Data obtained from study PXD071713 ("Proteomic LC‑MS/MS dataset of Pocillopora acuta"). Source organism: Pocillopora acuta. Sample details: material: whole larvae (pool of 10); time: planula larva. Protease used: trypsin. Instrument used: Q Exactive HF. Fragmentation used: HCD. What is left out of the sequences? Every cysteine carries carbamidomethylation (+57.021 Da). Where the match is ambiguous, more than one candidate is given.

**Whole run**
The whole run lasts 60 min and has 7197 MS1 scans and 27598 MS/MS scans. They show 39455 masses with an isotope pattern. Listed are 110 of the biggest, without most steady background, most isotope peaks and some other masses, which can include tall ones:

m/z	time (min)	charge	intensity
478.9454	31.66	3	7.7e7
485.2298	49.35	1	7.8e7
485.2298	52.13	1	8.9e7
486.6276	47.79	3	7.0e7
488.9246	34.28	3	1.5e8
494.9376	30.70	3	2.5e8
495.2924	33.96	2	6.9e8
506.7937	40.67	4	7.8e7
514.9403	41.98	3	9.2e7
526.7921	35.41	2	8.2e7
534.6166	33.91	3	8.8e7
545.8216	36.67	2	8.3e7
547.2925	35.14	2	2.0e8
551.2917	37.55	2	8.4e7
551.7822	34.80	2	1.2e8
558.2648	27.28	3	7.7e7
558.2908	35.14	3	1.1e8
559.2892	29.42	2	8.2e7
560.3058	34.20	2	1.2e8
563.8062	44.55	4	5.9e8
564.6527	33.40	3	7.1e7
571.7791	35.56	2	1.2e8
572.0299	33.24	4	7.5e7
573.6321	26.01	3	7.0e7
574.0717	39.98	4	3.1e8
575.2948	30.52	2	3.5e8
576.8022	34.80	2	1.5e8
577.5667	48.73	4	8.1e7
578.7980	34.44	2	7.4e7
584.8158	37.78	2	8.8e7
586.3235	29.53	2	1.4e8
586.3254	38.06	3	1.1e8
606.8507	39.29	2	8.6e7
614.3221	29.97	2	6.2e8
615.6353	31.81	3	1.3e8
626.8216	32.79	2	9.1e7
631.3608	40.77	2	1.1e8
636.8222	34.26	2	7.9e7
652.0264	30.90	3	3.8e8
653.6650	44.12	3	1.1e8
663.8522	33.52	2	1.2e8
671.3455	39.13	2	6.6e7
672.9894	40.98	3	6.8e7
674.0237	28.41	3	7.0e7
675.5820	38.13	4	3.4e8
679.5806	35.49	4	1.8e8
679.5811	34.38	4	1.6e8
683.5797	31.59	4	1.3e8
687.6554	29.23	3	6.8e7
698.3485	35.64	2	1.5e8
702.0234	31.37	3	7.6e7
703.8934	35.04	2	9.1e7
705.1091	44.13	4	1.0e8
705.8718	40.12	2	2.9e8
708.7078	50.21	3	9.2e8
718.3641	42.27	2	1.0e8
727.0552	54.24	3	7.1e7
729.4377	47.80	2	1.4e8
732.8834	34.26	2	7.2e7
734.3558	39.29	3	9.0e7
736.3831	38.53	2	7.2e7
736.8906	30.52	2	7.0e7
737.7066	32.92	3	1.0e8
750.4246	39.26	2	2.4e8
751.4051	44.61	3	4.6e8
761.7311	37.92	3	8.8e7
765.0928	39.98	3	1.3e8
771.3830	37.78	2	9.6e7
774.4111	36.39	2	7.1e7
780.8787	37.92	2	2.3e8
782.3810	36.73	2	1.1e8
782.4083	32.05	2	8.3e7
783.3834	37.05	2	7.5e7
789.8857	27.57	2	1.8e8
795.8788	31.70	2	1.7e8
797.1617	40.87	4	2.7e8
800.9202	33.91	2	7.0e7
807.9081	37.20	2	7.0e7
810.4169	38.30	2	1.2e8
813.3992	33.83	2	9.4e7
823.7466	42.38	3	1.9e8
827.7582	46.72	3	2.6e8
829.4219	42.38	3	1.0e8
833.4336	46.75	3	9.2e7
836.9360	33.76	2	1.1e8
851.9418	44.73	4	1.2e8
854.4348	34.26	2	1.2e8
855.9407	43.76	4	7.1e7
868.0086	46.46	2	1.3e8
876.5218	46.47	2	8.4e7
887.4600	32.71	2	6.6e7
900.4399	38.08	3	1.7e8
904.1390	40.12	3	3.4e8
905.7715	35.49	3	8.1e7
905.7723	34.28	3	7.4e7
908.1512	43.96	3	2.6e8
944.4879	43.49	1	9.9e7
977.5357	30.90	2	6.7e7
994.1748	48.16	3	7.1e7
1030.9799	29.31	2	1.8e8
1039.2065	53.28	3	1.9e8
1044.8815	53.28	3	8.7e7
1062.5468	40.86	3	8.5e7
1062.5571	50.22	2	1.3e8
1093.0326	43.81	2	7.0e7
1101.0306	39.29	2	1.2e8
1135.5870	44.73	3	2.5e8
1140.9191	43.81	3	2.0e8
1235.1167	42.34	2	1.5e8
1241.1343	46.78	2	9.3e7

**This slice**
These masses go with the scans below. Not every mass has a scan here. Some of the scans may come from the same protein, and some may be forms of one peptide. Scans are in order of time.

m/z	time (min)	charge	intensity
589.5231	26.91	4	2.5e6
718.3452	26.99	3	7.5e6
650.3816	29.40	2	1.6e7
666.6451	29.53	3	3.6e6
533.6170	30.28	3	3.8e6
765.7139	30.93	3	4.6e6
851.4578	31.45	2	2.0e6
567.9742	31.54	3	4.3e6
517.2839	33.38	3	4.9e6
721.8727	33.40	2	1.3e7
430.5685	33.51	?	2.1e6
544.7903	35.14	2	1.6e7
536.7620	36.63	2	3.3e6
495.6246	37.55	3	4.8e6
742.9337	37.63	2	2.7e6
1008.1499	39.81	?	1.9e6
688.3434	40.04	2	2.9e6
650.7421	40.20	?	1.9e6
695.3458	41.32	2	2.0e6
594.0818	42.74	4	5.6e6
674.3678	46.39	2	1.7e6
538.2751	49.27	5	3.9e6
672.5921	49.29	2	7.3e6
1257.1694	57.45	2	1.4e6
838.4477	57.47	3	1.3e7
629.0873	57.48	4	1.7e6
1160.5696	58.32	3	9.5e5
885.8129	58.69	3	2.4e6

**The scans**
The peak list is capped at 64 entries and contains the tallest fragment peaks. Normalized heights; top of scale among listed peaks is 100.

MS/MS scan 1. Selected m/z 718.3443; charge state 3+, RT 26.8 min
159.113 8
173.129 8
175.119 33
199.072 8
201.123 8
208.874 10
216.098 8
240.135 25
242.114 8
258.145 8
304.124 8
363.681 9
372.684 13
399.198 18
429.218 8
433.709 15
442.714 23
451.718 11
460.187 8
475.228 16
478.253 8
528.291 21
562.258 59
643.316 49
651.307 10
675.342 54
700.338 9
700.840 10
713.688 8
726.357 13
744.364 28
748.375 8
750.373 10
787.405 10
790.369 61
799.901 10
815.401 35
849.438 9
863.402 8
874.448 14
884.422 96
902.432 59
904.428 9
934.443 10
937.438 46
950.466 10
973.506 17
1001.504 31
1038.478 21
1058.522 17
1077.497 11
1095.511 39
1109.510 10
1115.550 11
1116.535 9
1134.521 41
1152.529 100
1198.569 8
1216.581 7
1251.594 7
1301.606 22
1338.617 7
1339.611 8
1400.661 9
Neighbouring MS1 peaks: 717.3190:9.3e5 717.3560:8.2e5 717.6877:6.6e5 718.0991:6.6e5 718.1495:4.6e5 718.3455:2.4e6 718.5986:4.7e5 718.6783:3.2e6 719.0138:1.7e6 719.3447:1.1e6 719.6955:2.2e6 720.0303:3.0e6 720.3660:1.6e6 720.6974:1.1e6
Fragment annotation: y1 (175.119), y4 (475.228), y5 (562.258), y6 (675.342), y7 (790.369), y8 (937.438), y9 (1038.478), y10 (1095.511), y11 (1152.529), y12 (1251.594), y13 (1338.617), b5 (429.218), b6 (528.291), b7 (643.316), b8 (744.364), b8²⁺ (372.684), b9 (815.401), b10 (902.432), b10²⁺ (451.718), b11 (1001.504), b12 (1058.522), b13 (1115.550), b14 (1216.581), y10-H2O (1077.497), y11-H2O (1134.521), b8-H2O (726.357), b8-H2O²⁺ (363.681), b9-H2O²⁺ (399.198), b10-H2O (884.422), b10-H2O²⁺ (442.714), b14-H2O (1198.569), a9 (787.405), a11 (973.506), int IS-CO (173.129), int IS (201.123), int GTG (216.098), int ASV-H2O (240.135), int ASV (258.145), y13 iso1 (1339.611)
Hits:
1. RGTGGVDTASVGGTFDISNADR 0.99

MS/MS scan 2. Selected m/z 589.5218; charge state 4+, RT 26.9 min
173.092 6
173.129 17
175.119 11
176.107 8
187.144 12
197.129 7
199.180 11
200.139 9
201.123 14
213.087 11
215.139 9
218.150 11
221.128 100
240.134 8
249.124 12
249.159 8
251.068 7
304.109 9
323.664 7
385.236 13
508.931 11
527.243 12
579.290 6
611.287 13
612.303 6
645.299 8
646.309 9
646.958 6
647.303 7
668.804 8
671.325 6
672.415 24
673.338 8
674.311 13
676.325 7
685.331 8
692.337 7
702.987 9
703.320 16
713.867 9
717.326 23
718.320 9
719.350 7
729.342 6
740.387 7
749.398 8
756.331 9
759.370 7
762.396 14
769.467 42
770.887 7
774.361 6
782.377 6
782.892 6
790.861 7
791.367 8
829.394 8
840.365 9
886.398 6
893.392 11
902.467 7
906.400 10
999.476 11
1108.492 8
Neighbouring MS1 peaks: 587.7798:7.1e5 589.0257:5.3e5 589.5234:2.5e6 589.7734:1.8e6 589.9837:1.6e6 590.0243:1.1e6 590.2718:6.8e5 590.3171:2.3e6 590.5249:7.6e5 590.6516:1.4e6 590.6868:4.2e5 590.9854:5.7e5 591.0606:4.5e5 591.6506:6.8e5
Fragment annotation: y2 (218.150), y6 (756.331), y7 (893.392), y9 (1108.492), y10²⁺ (611.287), y11²⁺ (668.804), y12²⁺ (717.326), y13²⁺ (790.861), y16³⁺ (646.958), y18³⁺ (702.987), b2 (249.124), y2-H2O (200.139), y2-NH3 (201.123), y6-CH4SO (692.337), y7-CH4SO (829.394), y10-CH4SO²⁺ (579.290), y12-CH4SO²⁺ (685.331), b14-H2O²⁺ (791.367), a2 (221.128), int PAKDD (527.243), int PAKDDF (674.311), y18³⁺ iso1 (703.320)
Hits:
1. TFPAKDDFPDLSQHNNYM(+15.99)AK 0.99

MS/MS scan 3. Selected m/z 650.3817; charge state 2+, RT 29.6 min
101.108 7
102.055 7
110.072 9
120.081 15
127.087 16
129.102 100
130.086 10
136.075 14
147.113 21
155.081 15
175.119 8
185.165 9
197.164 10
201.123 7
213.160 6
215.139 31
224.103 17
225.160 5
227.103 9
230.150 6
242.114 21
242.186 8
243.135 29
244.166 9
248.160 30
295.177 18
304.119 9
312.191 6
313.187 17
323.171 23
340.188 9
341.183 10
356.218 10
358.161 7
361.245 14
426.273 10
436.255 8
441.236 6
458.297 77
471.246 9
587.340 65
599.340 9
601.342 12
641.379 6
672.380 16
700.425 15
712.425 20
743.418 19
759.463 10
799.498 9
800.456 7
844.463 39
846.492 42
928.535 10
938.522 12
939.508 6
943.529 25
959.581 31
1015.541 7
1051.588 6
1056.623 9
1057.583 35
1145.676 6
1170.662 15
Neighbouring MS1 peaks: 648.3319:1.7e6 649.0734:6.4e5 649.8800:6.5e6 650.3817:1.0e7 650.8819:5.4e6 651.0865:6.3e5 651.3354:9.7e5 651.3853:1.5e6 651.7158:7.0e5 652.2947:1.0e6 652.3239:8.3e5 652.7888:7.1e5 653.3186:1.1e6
Fragment annotation: y1 (147.113), y2 (248.160), y3 (361.245), y4 (458.297), y7 (759.463), y8 (846.492), y9 (959.581), y11 (1145.676), b2 (155.081), b3 (242.114), b4 (341.183), b10 (939.508), y1-H2O (129.102), y1-NH3 (130.086), y2-H2O (230.150), b3-H2O (224.103), b4-H2O (323.171), b5-H2O (436.255), a2 (127.087), a4 (313.187), precursor-H2O²⁺ (641.379), int PLT (312.191), imm K (101.108)
Hits:
1. GPSVISTTVPLTK 0.99
Further peaks fit a co-eluting peptide: KLEEVIPELTK, 2+, precursor 649.88. Ions: b2 (242.186), y5 (587.340), b5 (599.340), y6 (700.425), b6 (712.425), y7 (799.498), y8 (928.535), b8 (938.522), y9 (1057.583), y10 (1170.662)

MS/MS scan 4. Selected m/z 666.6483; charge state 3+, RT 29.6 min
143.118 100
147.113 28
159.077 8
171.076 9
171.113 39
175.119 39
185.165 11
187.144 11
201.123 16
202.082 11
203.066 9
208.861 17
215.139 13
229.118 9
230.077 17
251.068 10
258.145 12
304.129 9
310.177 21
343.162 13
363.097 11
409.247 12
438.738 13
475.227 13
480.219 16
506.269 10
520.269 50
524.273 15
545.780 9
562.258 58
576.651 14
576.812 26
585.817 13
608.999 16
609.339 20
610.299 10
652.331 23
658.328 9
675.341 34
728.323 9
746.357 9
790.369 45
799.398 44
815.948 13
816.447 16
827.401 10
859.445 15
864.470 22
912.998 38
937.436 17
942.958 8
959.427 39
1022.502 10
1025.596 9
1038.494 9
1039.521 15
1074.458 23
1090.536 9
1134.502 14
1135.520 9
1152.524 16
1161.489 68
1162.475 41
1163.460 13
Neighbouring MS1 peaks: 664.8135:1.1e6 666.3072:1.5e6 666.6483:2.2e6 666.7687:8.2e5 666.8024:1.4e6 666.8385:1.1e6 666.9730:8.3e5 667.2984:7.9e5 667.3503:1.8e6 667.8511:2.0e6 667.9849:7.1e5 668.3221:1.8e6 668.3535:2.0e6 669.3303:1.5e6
Fragment annotation: y1 (175.119), y4 (475.227), y5 (562.258), y6 (675.341), y7 (790.369), y8 (937.436), y9 (1038.494), y11 (1152.524), b2 (159.077), b9-H2O (728.323), int ASV (258.145)
Hits:
1. GTGGVDTASVGGTFDISNADR isolated at M+1 0.90

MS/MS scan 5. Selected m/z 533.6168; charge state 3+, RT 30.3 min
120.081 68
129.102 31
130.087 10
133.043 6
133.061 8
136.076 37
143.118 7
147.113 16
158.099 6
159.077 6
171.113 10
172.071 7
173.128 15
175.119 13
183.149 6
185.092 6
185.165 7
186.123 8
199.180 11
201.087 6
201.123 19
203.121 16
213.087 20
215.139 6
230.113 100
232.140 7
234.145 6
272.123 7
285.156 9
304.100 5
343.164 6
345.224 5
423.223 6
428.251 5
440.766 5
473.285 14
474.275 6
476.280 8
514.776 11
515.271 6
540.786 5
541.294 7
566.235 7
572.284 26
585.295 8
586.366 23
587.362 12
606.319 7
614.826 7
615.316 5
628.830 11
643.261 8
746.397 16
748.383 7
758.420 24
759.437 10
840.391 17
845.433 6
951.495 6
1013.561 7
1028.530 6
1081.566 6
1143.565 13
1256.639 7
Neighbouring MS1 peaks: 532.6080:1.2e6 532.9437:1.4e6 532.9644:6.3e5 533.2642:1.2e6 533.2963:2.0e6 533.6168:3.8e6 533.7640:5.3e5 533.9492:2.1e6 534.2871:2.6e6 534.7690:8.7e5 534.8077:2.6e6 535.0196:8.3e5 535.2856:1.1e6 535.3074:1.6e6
Fragment annotation: y1 (133.061), y2 (230.113), b9 (1028.530), b9²⁺ (514.776), b10 (1143.565), b10²⁺ (572.284), b11 (1256.639), b11²⁺ (628.830), y2-NH3 (213.087), int LEKG (428.251)
Hits:
1. RLEKGESIDDLIPN 0.90

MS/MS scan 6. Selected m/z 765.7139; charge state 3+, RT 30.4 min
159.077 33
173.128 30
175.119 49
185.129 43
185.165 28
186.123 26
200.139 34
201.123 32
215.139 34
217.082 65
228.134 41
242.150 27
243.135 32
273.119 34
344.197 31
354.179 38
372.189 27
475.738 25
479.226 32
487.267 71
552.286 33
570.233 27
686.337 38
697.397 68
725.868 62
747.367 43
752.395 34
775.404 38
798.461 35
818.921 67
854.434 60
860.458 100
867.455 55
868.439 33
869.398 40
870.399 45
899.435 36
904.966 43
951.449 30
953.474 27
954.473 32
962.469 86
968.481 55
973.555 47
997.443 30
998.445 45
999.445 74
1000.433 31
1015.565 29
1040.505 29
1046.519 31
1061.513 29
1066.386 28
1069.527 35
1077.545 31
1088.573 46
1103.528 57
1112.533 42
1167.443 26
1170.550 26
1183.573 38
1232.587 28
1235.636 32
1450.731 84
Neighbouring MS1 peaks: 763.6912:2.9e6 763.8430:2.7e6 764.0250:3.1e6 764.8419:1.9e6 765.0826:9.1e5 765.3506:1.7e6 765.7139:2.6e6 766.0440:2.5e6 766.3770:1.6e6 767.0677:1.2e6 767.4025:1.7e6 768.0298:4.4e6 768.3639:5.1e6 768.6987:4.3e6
Fragment annotation: y8 (860.458), y9 (973.555), y9²⁺ (487.267), y10 (1088.573), y11 (1235.636), y14 (1450.731), y14²⁺ (725.868), y15²⁺ (775.404), y16²⁺ (818.921), y17²⁺ (854.434), y18²⁺ (904.966), y19²⁺ (962.469), y21²⁺ (1040.505), b2 (159.077), b4 (273.119), b5 (372.189), b22²⁺ (1046.519), y2-H2O (186.123), y19-H2O²⁺ (953.474), b5-H2O (354.179)
Hits:
1. GTGGVDTASVGGTFDISNADRLGK 0.99

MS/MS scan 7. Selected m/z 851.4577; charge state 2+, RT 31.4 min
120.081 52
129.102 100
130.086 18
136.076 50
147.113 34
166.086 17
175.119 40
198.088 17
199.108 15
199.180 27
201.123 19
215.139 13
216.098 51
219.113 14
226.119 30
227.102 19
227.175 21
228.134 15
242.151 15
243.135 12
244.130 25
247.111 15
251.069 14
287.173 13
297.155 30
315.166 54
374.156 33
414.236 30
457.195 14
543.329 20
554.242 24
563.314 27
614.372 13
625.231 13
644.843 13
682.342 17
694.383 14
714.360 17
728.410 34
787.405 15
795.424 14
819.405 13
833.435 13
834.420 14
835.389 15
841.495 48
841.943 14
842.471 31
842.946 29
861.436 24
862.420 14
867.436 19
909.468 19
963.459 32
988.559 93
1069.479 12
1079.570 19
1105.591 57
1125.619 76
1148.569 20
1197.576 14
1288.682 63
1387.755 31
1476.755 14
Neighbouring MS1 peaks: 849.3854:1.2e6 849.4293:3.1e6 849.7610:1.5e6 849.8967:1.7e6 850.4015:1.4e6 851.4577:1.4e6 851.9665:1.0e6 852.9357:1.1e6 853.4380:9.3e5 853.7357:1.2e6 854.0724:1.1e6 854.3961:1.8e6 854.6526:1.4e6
Fragment annotation: y1 (175.119), y5 (543.329), y6 (614.372), y7 (728.410), y8 (841.495), y9 (988.559), y10 (1125.619), y10²⁺ (563.314), y11 (1288.682), y11²⁺ (644.843), y12 (1387.755), y12²⁺ (694.383), b2 (216.098), b3 (315.166), b4 (414.236), b6 (714.360), b7 (861.436), b2-H2O (198.088), b3-H2O (297.155), a3 (287.173), a7 (833.435), precursor-NH3²⁺ (842.946), int TV (201.123), int LN (228.134), imm F (120.081), imm Y (136.076)
Hits:
1. NTVVYHFLNAPVTAR 0.99

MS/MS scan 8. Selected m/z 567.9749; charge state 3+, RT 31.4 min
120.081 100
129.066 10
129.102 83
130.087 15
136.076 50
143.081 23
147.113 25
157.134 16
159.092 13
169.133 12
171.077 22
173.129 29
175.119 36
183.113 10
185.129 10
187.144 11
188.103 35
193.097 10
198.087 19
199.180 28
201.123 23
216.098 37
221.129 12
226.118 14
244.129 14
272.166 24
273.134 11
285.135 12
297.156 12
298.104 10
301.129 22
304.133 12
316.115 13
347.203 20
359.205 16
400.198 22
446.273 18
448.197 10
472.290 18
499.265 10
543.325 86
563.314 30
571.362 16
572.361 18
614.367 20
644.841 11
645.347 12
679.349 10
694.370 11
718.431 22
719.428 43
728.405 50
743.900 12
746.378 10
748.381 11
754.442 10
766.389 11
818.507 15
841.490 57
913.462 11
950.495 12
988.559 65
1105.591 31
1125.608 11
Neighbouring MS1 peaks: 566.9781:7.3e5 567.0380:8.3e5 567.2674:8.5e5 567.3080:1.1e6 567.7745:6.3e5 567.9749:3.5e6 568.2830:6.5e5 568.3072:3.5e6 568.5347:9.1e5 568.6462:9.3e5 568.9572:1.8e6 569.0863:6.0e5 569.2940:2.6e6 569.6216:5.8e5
Same neutral mass as scan 7, in a different charge state and at about the same time. Recurring here: scan 7's y6, y7, y8, y9, y10, y10²⁺, y11²⁺ and y12²⁺.
Fragment annotation: y1 (175.119), y3 (347.203), y4 (446.273), y5 (543.325), y5²⁺ (272.166), y6 (614.367), y7 (728.405), y8 (841.490), y9 (988.559), y10 (1125.608), y10²⁺ (563.314), y11²⁺ (644.841), y12²⁺ (694.370), b2 (216.098), b2-H2O (198.087), b3-H2O (297.156), a2 (188.103), int TV-CO (173.129), int TV-H2O (183.113), int TV (201.123), int YH-CO (273.134), int HF (285.135), int YH (301.129), int VYH (400.198), int YHF (448.197), int VVYH (499.265), imm F (120.081), imm Y (136.076), y11²⁺ iso1 (645.347)
Hits:
1. NTVVYHFLNAPVTAR 0.99

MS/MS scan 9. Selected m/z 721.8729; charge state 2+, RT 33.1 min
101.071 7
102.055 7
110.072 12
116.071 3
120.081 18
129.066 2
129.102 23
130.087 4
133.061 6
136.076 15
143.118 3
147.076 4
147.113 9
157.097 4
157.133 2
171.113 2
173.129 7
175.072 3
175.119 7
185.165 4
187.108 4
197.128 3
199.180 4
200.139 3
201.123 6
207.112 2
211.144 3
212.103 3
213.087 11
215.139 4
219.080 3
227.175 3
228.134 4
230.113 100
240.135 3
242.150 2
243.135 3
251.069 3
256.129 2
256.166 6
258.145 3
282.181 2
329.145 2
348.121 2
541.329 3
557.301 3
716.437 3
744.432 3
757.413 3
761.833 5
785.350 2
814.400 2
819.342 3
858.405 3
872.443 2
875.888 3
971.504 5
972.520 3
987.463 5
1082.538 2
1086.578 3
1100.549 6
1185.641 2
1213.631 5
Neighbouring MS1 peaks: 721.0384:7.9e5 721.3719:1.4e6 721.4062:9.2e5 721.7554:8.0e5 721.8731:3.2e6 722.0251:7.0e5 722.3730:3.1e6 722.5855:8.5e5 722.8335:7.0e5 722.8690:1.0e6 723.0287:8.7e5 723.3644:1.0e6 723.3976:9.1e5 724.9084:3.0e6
Against scan 5, the neutral mass is about 156.10 Da lighter. The peaks in common include scan 5's y1 and y2. Shifted by that mass: that scan's b9 to 872.443 (b8 here), b10 to 987.463 (b9 here), b11 to 1100.549 (b10 here).
Fragment annotation: y1 (133.061), y2 (230.113), b2 (243.135), b5 (557.301), b7 (757.413), b8 (872.443), b9 (987.463), b10 (1100.549), b11 (1213.631), y2-H2O (212.103), y2-NH3 (213.087), b10-H2O (1082.538), a2 (215.139), a11 (1185.641), imm E (102.055)
Hits:
1. LEKGESIDDLIPN 0.99

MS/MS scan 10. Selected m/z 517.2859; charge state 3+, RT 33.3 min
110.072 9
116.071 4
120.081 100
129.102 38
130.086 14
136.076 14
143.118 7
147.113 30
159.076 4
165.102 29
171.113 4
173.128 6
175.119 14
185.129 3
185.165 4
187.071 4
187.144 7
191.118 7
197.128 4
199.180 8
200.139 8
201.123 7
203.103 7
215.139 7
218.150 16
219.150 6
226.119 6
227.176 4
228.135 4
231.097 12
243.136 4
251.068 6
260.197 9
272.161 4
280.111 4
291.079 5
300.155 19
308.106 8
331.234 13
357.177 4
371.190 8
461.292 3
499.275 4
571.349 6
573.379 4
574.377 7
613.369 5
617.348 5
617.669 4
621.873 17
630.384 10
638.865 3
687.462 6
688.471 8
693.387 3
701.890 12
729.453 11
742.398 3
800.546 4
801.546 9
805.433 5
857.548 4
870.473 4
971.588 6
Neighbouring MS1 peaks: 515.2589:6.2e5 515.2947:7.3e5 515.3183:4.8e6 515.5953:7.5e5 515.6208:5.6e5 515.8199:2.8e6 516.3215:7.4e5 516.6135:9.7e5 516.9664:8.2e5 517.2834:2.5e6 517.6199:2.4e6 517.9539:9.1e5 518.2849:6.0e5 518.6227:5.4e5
Fragment annotation: y1 (147.113), y2 (260.197), y3²⁺ (187.144), y5 (630.384), y6 (729.453), y7 (857.548), y8 (971.588), y10²⁺ (571.349), y11²⁺ (621.873), y12²⁺ (701.890), b2 (308.106), y1-H2O (129.102), y1-NH3 (130.086), a2 (280.111), int GL-CO (143.118), int TG (159.076), int GL (171.113), int LI-CO (199.180), int LN-CO (200.139), int LI (227.176), int LN (228.135), int TGL (272.161), int VEQ (357.177), int EQL (371.190), imm F (120.081)
Hits:
1. FCTGLNKVEQLIK 0.99

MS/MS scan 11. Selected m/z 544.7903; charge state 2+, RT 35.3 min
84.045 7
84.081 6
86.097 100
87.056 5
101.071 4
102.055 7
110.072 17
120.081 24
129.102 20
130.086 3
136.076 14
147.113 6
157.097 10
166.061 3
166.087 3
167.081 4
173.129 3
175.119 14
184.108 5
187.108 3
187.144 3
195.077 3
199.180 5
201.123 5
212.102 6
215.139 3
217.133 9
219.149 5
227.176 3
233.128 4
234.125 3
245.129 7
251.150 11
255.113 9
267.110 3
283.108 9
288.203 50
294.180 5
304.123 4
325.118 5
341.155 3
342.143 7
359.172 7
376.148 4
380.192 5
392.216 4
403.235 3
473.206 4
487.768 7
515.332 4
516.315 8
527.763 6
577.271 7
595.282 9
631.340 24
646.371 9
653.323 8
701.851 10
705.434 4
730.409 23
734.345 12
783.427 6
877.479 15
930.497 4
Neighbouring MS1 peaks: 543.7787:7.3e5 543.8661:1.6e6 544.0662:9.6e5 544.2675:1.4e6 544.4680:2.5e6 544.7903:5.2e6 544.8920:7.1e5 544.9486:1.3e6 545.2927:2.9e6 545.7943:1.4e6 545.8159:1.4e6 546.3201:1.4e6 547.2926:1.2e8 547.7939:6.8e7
Fragment annotation: y1 (175.119), y2 (288.203), y4 (516.315), y5 (631.340), y6 (730.409), y7 (877.479), y8²⁺ (487.768), b2 (212.102), b3 (359.172), b2-NH3 (195.077), b3-NH3 (342.143), a1 (87.056), a2 (184.108), int PF-CO (217.133), int PF (245.129), imm L/I (86.097), imm F (120.081)
Hits:
1. NPFVDIDIR 0.99

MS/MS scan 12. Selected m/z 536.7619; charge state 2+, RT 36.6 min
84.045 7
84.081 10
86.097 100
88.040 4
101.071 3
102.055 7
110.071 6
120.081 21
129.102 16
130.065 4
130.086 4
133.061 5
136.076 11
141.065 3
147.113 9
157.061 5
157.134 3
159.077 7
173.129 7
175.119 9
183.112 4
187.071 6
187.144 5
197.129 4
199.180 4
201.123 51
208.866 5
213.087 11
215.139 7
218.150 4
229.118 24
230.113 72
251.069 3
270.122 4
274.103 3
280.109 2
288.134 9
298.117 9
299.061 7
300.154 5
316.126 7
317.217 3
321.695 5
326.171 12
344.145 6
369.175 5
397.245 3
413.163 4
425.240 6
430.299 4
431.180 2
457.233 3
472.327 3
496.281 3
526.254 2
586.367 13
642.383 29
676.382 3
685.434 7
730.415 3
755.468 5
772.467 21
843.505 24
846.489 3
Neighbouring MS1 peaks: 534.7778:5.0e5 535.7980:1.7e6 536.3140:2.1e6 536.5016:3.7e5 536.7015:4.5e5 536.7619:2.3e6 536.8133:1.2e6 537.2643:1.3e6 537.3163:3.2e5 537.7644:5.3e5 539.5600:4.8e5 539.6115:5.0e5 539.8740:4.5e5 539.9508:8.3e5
Fragment annotation: y1 (133.061), y2 (230.113), b2 (187.071), b3 (274.103), y2-NH3 (213.087), y3-NH3 (326.171), b4-H2O (369.175), a2 (159.077), int IDD (344.145), int SIDD (431.180), int IDDL (457.233), imm E-H2O (84.045), imm L/I (86.097), imm D (88.040), imm E (102.055)
Hits:
1. GESIDDLIPN 0.90
Further peaks fit a co-eluting peptide: DLASVNALLR, 2+, precursor 536.31. Ions: y1 (175.119), b2 (229.118), b3 (300.154), y4 (472.327), y5 (586.367), y6 (685.434), y7 (772.467), y8 (843.505)

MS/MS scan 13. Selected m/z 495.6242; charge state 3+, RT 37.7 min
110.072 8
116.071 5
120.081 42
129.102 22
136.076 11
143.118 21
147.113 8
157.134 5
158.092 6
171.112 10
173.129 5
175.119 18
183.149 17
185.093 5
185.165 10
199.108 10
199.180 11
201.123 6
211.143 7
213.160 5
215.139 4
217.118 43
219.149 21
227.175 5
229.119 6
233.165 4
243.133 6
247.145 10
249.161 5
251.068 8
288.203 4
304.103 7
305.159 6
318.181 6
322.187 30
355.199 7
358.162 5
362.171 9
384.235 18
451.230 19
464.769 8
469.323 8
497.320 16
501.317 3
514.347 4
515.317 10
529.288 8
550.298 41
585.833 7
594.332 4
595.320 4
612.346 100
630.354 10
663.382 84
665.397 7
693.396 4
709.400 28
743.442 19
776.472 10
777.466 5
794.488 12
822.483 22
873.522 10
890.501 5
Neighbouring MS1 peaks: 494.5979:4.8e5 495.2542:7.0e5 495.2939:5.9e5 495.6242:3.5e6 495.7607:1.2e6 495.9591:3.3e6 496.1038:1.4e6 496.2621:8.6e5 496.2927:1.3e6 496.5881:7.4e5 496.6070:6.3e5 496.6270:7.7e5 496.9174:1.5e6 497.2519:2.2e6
Fragment annotation: y1 (175.119), y2 (322.187), y3 (451.230), y4 (550.298), y5 (663.382), y6 (776.472), y7 (873.522), b4 (384.235), b5 (497.320), b5²⁺ (249.161), b6 (612.346), b7 (709.400), b7²⁺ (355.199), b8 (822.483), y1-NH3 (158.092), y2-NH3 (305.159), b2-NH3²⁺ (120.081), b6-H2O (594.332), b6-NH3 (595.320), a5 (469.323), a8 (794.488), int PI-CO (183.149), int LV-CO (185.165), int IL-CO (199.180), int ID-CO (201.123), int PI (211.143), int LV (213.160), int IL (227.175), int ID (229.119)
Hits:
1. RVGAIDPILVEFR 0.99

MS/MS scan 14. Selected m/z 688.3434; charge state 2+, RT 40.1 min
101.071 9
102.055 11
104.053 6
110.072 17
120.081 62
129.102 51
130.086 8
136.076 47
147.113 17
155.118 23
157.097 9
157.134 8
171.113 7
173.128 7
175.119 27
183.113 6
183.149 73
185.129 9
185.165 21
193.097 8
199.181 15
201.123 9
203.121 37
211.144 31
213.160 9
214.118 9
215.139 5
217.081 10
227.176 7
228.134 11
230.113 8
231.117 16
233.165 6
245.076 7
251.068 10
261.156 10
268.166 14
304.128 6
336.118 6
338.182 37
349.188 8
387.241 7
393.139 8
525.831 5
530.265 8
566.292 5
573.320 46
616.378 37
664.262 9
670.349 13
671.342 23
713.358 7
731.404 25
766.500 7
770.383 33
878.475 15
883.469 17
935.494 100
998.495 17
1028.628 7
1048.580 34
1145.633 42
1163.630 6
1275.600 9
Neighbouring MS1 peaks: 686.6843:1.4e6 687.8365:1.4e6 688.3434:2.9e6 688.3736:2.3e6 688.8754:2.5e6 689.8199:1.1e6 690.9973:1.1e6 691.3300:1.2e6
Fragment annotation: y1 (175.119), y2 (338.182), y4 (566.292), y5 (713.358), y6 (770.383), y7 (883.469), y8 (998.495), y11 (1275.600), b2 (157.097), b3 (214.118), a2 (129.102), int GYD (336.118), int GGYD (393.139), imm F (120.081), imm Y (136.076)
Hits:
1. VGGYDLGFLDYR isolated at M+1 0.99

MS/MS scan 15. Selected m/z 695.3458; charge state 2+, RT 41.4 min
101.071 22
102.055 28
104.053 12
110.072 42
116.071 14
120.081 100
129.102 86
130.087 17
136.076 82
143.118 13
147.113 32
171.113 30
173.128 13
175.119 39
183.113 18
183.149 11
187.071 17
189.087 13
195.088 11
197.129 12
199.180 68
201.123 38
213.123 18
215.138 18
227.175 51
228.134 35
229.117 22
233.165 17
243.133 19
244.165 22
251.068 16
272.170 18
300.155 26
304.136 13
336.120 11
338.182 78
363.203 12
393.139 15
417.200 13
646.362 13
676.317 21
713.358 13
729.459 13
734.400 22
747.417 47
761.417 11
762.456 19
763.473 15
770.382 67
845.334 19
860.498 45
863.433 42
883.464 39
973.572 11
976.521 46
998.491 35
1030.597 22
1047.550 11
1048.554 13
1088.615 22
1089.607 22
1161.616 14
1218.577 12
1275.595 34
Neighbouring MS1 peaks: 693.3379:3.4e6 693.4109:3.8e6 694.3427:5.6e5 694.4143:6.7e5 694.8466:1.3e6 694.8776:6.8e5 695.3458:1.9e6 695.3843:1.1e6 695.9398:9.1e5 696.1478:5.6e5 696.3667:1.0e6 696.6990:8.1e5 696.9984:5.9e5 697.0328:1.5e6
Fragment annotation: y1 (175.119), y2 (338.182), y5 (713.358), y6 (770.382), y7 (883.464), y8 (998.491), y10 (1218.577), y11 (1275.595), b2 (171.113), b3 (228.134), a2 (143.118), int GYD (336.120), int GGYD (393.139), imm F (120.081), imm Y (136.076)
Hits:
1. IGGYDLGFLDYR isolated at M+1 0.99

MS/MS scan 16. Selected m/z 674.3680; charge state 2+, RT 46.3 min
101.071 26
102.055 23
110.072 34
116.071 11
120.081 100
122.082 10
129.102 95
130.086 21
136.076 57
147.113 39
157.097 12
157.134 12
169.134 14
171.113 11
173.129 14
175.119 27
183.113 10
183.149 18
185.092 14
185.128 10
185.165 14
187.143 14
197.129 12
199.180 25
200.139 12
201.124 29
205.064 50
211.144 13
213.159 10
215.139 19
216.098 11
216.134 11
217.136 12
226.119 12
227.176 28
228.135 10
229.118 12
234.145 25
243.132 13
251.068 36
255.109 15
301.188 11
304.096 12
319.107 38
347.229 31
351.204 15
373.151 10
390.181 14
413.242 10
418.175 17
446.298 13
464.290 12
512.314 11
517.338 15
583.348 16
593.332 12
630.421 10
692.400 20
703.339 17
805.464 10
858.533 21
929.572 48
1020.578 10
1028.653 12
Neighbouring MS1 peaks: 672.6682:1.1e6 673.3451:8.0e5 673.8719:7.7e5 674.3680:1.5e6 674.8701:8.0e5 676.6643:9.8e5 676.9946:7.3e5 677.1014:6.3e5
Fragment annotation: y1 (147.113), y2 (234.145), y3 (347.229), y4 (446.298), y5 (517.338), y6 (630.421), y8 (858.533), y9 (929.572), b2 (205.064), b3 (319.107), b4 (418.175), y1-H2O (129.102), y1-NH3 (130.086), y2-H2O (216.134), b3-CH4SO (255.109), a4 (390.181), int ADLL (413.242)
Hits:
1. M(+15.99)GNVADLLAVLSK isolated at M+1 0.99

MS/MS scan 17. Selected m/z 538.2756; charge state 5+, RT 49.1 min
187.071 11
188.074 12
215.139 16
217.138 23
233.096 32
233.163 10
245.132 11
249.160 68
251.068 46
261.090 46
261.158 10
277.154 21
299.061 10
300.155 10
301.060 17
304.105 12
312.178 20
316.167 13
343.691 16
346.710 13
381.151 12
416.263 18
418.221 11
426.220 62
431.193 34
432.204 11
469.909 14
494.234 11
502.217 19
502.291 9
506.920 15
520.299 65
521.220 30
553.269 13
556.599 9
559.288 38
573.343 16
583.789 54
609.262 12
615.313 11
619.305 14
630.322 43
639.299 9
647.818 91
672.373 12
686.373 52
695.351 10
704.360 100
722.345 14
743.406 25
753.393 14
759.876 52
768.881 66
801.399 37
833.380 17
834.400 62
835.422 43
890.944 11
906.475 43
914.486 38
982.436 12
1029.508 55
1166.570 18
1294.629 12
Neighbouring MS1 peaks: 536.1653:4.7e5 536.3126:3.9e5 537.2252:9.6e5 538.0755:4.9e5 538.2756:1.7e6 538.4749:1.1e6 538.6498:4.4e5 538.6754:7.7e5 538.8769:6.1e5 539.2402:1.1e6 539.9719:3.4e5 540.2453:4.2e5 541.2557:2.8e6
Fragment annotation: -
Hits: unidentified

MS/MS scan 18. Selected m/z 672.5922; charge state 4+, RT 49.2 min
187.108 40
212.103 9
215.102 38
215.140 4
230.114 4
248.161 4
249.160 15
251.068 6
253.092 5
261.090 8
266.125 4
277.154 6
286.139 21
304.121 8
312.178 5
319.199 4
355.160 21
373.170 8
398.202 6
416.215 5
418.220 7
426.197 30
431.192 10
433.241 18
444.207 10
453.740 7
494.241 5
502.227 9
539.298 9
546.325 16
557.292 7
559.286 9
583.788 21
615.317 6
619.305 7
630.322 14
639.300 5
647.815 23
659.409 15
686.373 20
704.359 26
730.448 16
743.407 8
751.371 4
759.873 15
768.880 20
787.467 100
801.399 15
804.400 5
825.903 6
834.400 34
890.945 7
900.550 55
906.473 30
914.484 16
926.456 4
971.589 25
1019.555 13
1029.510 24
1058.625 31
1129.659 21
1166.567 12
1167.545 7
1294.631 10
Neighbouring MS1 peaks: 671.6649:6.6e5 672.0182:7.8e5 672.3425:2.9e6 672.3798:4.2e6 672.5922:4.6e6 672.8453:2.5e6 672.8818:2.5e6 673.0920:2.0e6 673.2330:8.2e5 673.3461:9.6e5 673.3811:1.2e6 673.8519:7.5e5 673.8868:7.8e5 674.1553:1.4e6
Fragment annotation: y2 (312.178), b2 (277.154), b7²⁺ (418.220), b8 (906.473), b8²⁺ (453.740), b9 (1019.555), a2 (249.160)
Hits:
1. YLKPAFDALM(+15.99)RIGGYDLGFLDHR isolated at M+3 0.50
2. something unlisted 0.50

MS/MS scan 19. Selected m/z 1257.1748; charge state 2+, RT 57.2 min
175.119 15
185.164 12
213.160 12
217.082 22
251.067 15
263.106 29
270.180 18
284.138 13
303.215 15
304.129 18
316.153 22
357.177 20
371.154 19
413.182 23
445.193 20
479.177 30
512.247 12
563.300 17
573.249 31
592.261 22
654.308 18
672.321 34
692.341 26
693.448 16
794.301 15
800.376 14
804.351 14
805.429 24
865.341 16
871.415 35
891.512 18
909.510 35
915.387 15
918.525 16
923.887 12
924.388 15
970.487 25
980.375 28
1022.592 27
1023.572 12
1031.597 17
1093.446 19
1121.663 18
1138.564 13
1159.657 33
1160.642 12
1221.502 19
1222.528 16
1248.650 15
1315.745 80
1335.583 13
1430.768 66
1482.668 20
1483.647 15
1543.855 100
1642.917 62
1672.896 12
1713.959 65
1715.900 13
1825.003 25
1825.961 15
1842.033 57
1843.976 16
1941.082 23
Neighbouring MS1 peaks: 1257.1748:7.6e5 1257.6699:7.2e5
Fragment annotation: y1 (175.119), y2 (303.215), y4 (563.300), y5 (692.341), y6 (805.429), y7 (918.525), y8 (1031.597), y9 (1159.657), y11 (1315.745), y12 (1430.768), y13 (1543.855), y14 (1642.917), y15 (1713.959), y16 (1842.033), y17 (1941.082), b2 (217.082), b3 (316.153), b4 (445.193), b5 (573.249), b6 (672.321), b7 (800.376), b8 (871.415), b9 (970.487), y16-NH3 (1825.003), b6-H2O (654.308), precursor-NH3²⁺ (1248.650), int VI-CO (185.164), int VI (213.160), int VEQ (357.177)
Hits:
1. SEVEQVQAVIDGVQLLIEMEKR 0.90

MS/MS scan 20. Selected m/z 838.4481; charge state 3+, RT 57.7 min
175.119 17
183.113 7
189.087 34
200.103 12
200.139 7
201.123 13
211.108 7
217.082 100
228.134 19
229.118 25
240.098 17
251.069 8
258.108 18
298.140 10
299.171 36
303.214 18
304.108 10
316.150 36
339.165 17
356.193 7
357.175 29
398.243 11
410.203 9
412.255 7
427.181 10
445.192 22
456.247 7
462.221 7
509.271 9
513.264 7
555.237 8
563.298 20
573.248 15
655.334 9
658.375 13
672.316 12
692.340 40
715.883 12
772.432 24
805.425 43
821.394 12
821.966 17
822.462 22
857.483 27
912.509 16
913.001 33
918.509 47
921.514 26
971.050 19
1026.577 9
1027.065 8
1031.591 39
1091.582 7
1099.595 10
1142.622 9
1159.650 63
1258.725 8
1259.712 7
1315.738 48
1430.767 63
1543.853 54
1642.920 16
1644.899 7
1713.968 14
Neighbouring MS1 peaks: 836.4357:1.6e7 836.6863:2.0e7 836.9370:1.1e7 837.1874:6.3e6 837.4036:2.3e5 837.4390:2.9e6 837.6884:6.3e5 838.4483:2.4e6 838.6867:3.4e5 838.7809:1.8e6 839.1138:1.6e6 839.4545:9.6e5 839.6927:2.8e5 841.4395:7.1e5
Same neutral mass as scan 19, at another charge and at about the same time. Shared peaks include that scan's y7, y8, y9, y11, y12, y13, y14 and y15.
Fragment annotation: y1 (175.119), y2 (303.214), y4 (563.298), y5 (692.340), y6 (805.425), y7 (918.509), y8 (1031.591), y9 (1159.650), y10 (1258.725), y11 (1315.738), y11²⁺ (658.375), y12 (1430.767), y12²⁺ (715.883), y13 (1543.853), y13²⁺ (772.432), y14 (1642.920), y14²⁺ (821.966), y15 (1713.968), y15²⁺ (857.483), y16²⁺ (921.514), y17²⁺ (971.050), y19²⁺ (1099.595), b2 (217.082), b3 (316.150), b4 (445.192), b5 (573.248), b6 (672.316), y9-NH3 (1142.622), y16-H2O²⁺ (912.509), y16-NH3²⁺ (913.001), b3-H2O (298.140), b4-H2O (427.181), b5-H2O (555.237), a2 (189.087), int QA (200.103), int QV-CO (200.139), int EV-CO (201.123), int EV-H2O (211.108), int QV (228.134), int EV (229.118), int EQ-H2O (240.098), int EQ (258.108), int VQA (299.171), int VEQ-H2O (339.165), int QVQ (356.193), int VEQ (357.175), int VQAV (398.243), int QAVI (412.255), int VEQV (456.247), y14²⁺ iso1 (822.462)
Hits:
1. SEVEQVQAVIDGVQLLIEMEKR 0.99

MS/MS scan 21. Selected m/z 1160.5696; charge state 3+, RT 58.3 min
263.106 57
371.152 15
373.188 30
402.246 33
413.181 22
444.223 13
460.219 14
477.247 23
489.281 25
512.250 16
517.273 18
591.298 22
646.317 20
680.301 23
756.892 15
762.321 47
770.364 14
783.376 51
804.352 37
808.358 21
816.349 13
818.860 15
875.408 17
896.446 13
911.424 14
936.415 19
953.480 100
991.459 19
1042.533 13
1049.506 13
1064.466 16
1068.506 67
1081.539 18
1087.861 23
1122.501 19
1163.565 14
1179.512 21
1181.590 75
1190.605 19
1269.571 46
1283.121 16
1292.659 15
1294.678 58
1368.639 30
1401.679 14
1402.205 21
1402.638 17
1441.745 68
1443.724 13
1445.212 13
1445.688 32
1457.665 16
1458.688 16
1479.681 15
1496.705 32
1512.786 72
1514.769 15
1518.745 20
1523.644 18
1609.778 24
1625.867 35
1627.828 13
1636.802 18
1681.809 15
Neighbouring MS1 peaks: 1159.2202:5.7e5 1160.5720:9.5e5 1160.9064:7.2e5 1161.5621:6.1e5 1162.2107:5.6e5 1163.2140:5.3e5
Fragment annotation: y3 (402.246), y4 (517.273), y5 (646.317), y6 (783.376), y7 (896.446), y8 (953.480), y8²⁺ (477.247), y9 (1068.506), y10 (1181.590), y11 (1294.678), y12 (1441.745), y13 (1512.786), y13²⁺ (756.892), y14 (1625.867), y24²⁺ (1401.679), y25²⁺ (1445.212), y26²⁺ (1518.745), y28³⁺ (1087.861), b4 (444.223), b5 (591.298), y22-NH3²⁺ (1283.121), int PQF (373.188), int PQFS (460.219), int PQFSGY (680.301)
Hits:
1. FAPQFSGYQQQDSQELLAFLLDGLHEDLNR 0.99

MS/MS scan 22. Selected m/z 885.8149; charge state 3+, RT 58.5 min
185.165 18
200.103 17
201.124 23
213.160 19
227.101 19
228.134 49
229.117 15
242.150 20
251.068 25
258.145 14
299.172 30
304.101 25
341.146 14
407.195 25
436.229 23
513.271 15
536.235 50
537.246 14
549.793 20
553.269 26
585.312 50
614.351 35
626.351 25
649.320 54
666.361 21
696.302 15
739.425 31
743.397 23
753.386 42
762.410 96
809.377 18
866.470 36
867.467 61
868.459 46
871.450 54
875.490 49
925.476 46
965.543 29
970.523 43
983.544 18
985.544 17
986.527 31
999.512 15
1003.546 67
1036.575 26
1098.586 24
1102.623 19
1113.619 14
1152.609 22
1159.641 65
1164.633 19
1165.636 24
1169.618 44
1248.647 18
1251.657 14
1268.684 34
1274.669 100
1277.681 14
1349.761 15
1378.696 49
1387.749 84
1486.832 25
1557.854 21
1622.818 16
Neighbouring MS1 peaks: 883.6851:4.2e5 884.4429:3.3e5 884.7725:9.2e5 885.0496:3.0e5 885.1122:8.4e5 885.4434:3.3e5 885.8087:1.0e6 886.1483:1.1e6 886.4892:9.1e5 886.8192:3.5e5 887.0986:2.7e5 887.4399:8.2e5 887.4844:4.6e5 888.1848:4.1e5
Fragment annotation: y3 (407.195), y4 (536.235), y5 (649.320), y6 (762.410), y7 (875.490), y8 (1003.546), y9 (1102.623), y10 (1159.641), y11 (1274.669), y12 (1387.749), y13 (1486.832), y14 (1557.854), b5²⁺ (258.145), b6 (614.351), b7 (743.397), b8 (871.450), b8²⁺ (436.229), b9 (970.523), b10 (1098.586), b10²⁺ (549.793), b11 (1169.618), b11²⁺ (585.312), b12 (1268.684), y8-H2O (985.544), y8-NH3 (986.527), b12-NH3 (1251.657), int VI-CO (185.165), int QA (200.103), int EV-CO (201.124), int VI (213.160), int QV (228.134), int EV (229.117), int QL (242.150), int VQA (299.172)
Hits:
1. LGKSEVEQVQAVIDGVQLLIEMEK 0.99

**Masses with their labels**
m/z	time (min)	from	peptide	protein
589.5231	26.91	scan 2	TFPAKDDFPDLSQHNNYM(+15.99)AK	creatine kinase (A0A3M6TTQ9)
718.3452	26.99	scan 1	RGTGGVDTASVGGTFDISNADR	creatine kinase (A0A3M6TTQ9)
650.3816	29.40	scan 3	GPSVISTTVPLTK	Uncharacterized protein (A0A3M6V513)
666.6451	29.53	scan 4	GTGGVDTASVGGTFDISNADR isolated at M+1	creatine kinase (A0A3M6TTQ9)
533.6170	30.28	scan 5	RLEKGESIDDLIPN	creatine kinase (A0A3M6TTQ9)
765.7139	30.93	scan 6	GTGGVDTASVGGTFDISNADRLGK	creatine kinase (A0A3M6TTQ9)
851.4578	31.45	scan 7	NTVVYHFLNAPVTAR	Uncharacterized protein (A0A3M6V513)
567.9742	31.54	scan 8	NTVVYHFLNAPVTAR	Uncharacterized protein (A0A3M6V513)
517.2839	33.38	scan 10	FCTGLNKVEQLIK	creatine kinase (A0A3M6TTQ9)
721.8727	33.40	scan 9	LEKGESIDDLIPN	creatine kinase (A0A3M6TTQ9)
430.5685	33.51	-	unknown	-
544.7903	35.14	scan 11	NPFVDIDIR	Uncharacterized protein (A0A3M6V513)
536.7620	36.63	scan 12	GESIDDLIPN	creatine kinase (A0A3M6TTQ9)
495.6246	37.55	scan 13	RVGAIDPILVEFR	a variant or close relative of Uncharacterized protein (A0A3M6V513)
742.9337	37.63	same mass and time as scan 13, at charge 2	RVGAIDPILVEFR	a variant or close relative of Uncharacterized protein (A0A3M6V513)
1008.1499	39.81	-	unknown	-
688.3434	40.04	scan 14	VGGYDLGFLDYR isolated at M+1	a variant or close relative of Uncharacterized protein (A0A3M6V513)
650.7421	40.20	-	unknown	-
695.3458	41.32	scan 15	IGGYDLGFLDYR isolated at M+1	a variant or close relative of Uncharacterized protein (A0A3M6V513)
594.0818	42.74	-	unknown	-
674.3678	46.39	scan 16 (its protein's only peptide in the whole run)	M(+15.99)GNVADLLAVLSK isolated at M+1	Ubiquitin carboxyl-terminal hydrolase (A0A3M6TSV1) (rests on one peptide)
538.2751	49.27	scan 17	unknown	-
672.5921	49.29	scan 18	YLKPAFDALM(+15.99)RIGGYDLGFLDHR isolated at M+3 (uncertain)	a variant or close relative of Uncharacterized protein (A0A3M6V513), if the peptide is right
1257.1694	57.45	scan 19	SEVEQVQAVIDGVQLLIEMEKR	creatine kinase (A0A3M6TTQ9)
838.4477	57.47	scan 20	SEVEQVQAVIDGVQLLIEMEKR	creatine kinase (A0A3M6TTQ9)
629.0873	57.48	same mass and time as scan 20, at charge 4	SEVEQVQAVIDGVQLLIEMEKR	creatine kinase (A0A3M6TTQ9)
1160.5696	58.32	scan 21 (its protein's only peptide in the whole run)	FAPQFSGYQQQDSQELLAFLLDGLHEDLNR	Ubiquitin carboxyl-terminal hydrolase (A0A3M6TSV1) (rests on one peptide)
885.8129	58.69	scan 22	LGKSEVEQVQAVIDGVQLLIEMEK	creatine kinase (A0A3M6TTQ9)

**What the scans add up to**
- Scans 1, 2, 4, 5, 6, 9, 10, 12, 19, 20 and 22: 10 peptides of creatine kinase (pdam_00009166, A0A3M6TTQ9, Pocillopora damicornis). These scans cover residues 10-29, 249-261 and 317-376 of its 376 residues.
- Scans 3, 7, 8, 11, 13, 14 and 15: 6 peptides of Uncharacterized protein (pdam_00017406, A0A3M6V513, Pocillopora damicornis) or of its close relatives. Scan 18 may belong here too.
- Scans 16 and 21: 2 peptides of Ubiquitin carboxyl-terminal hydrolase (pdam_00006084, A0A3M6TSV1, Pocillopora damicornis). These scans cover residues 332-361 and 462-474 of its 877 residues.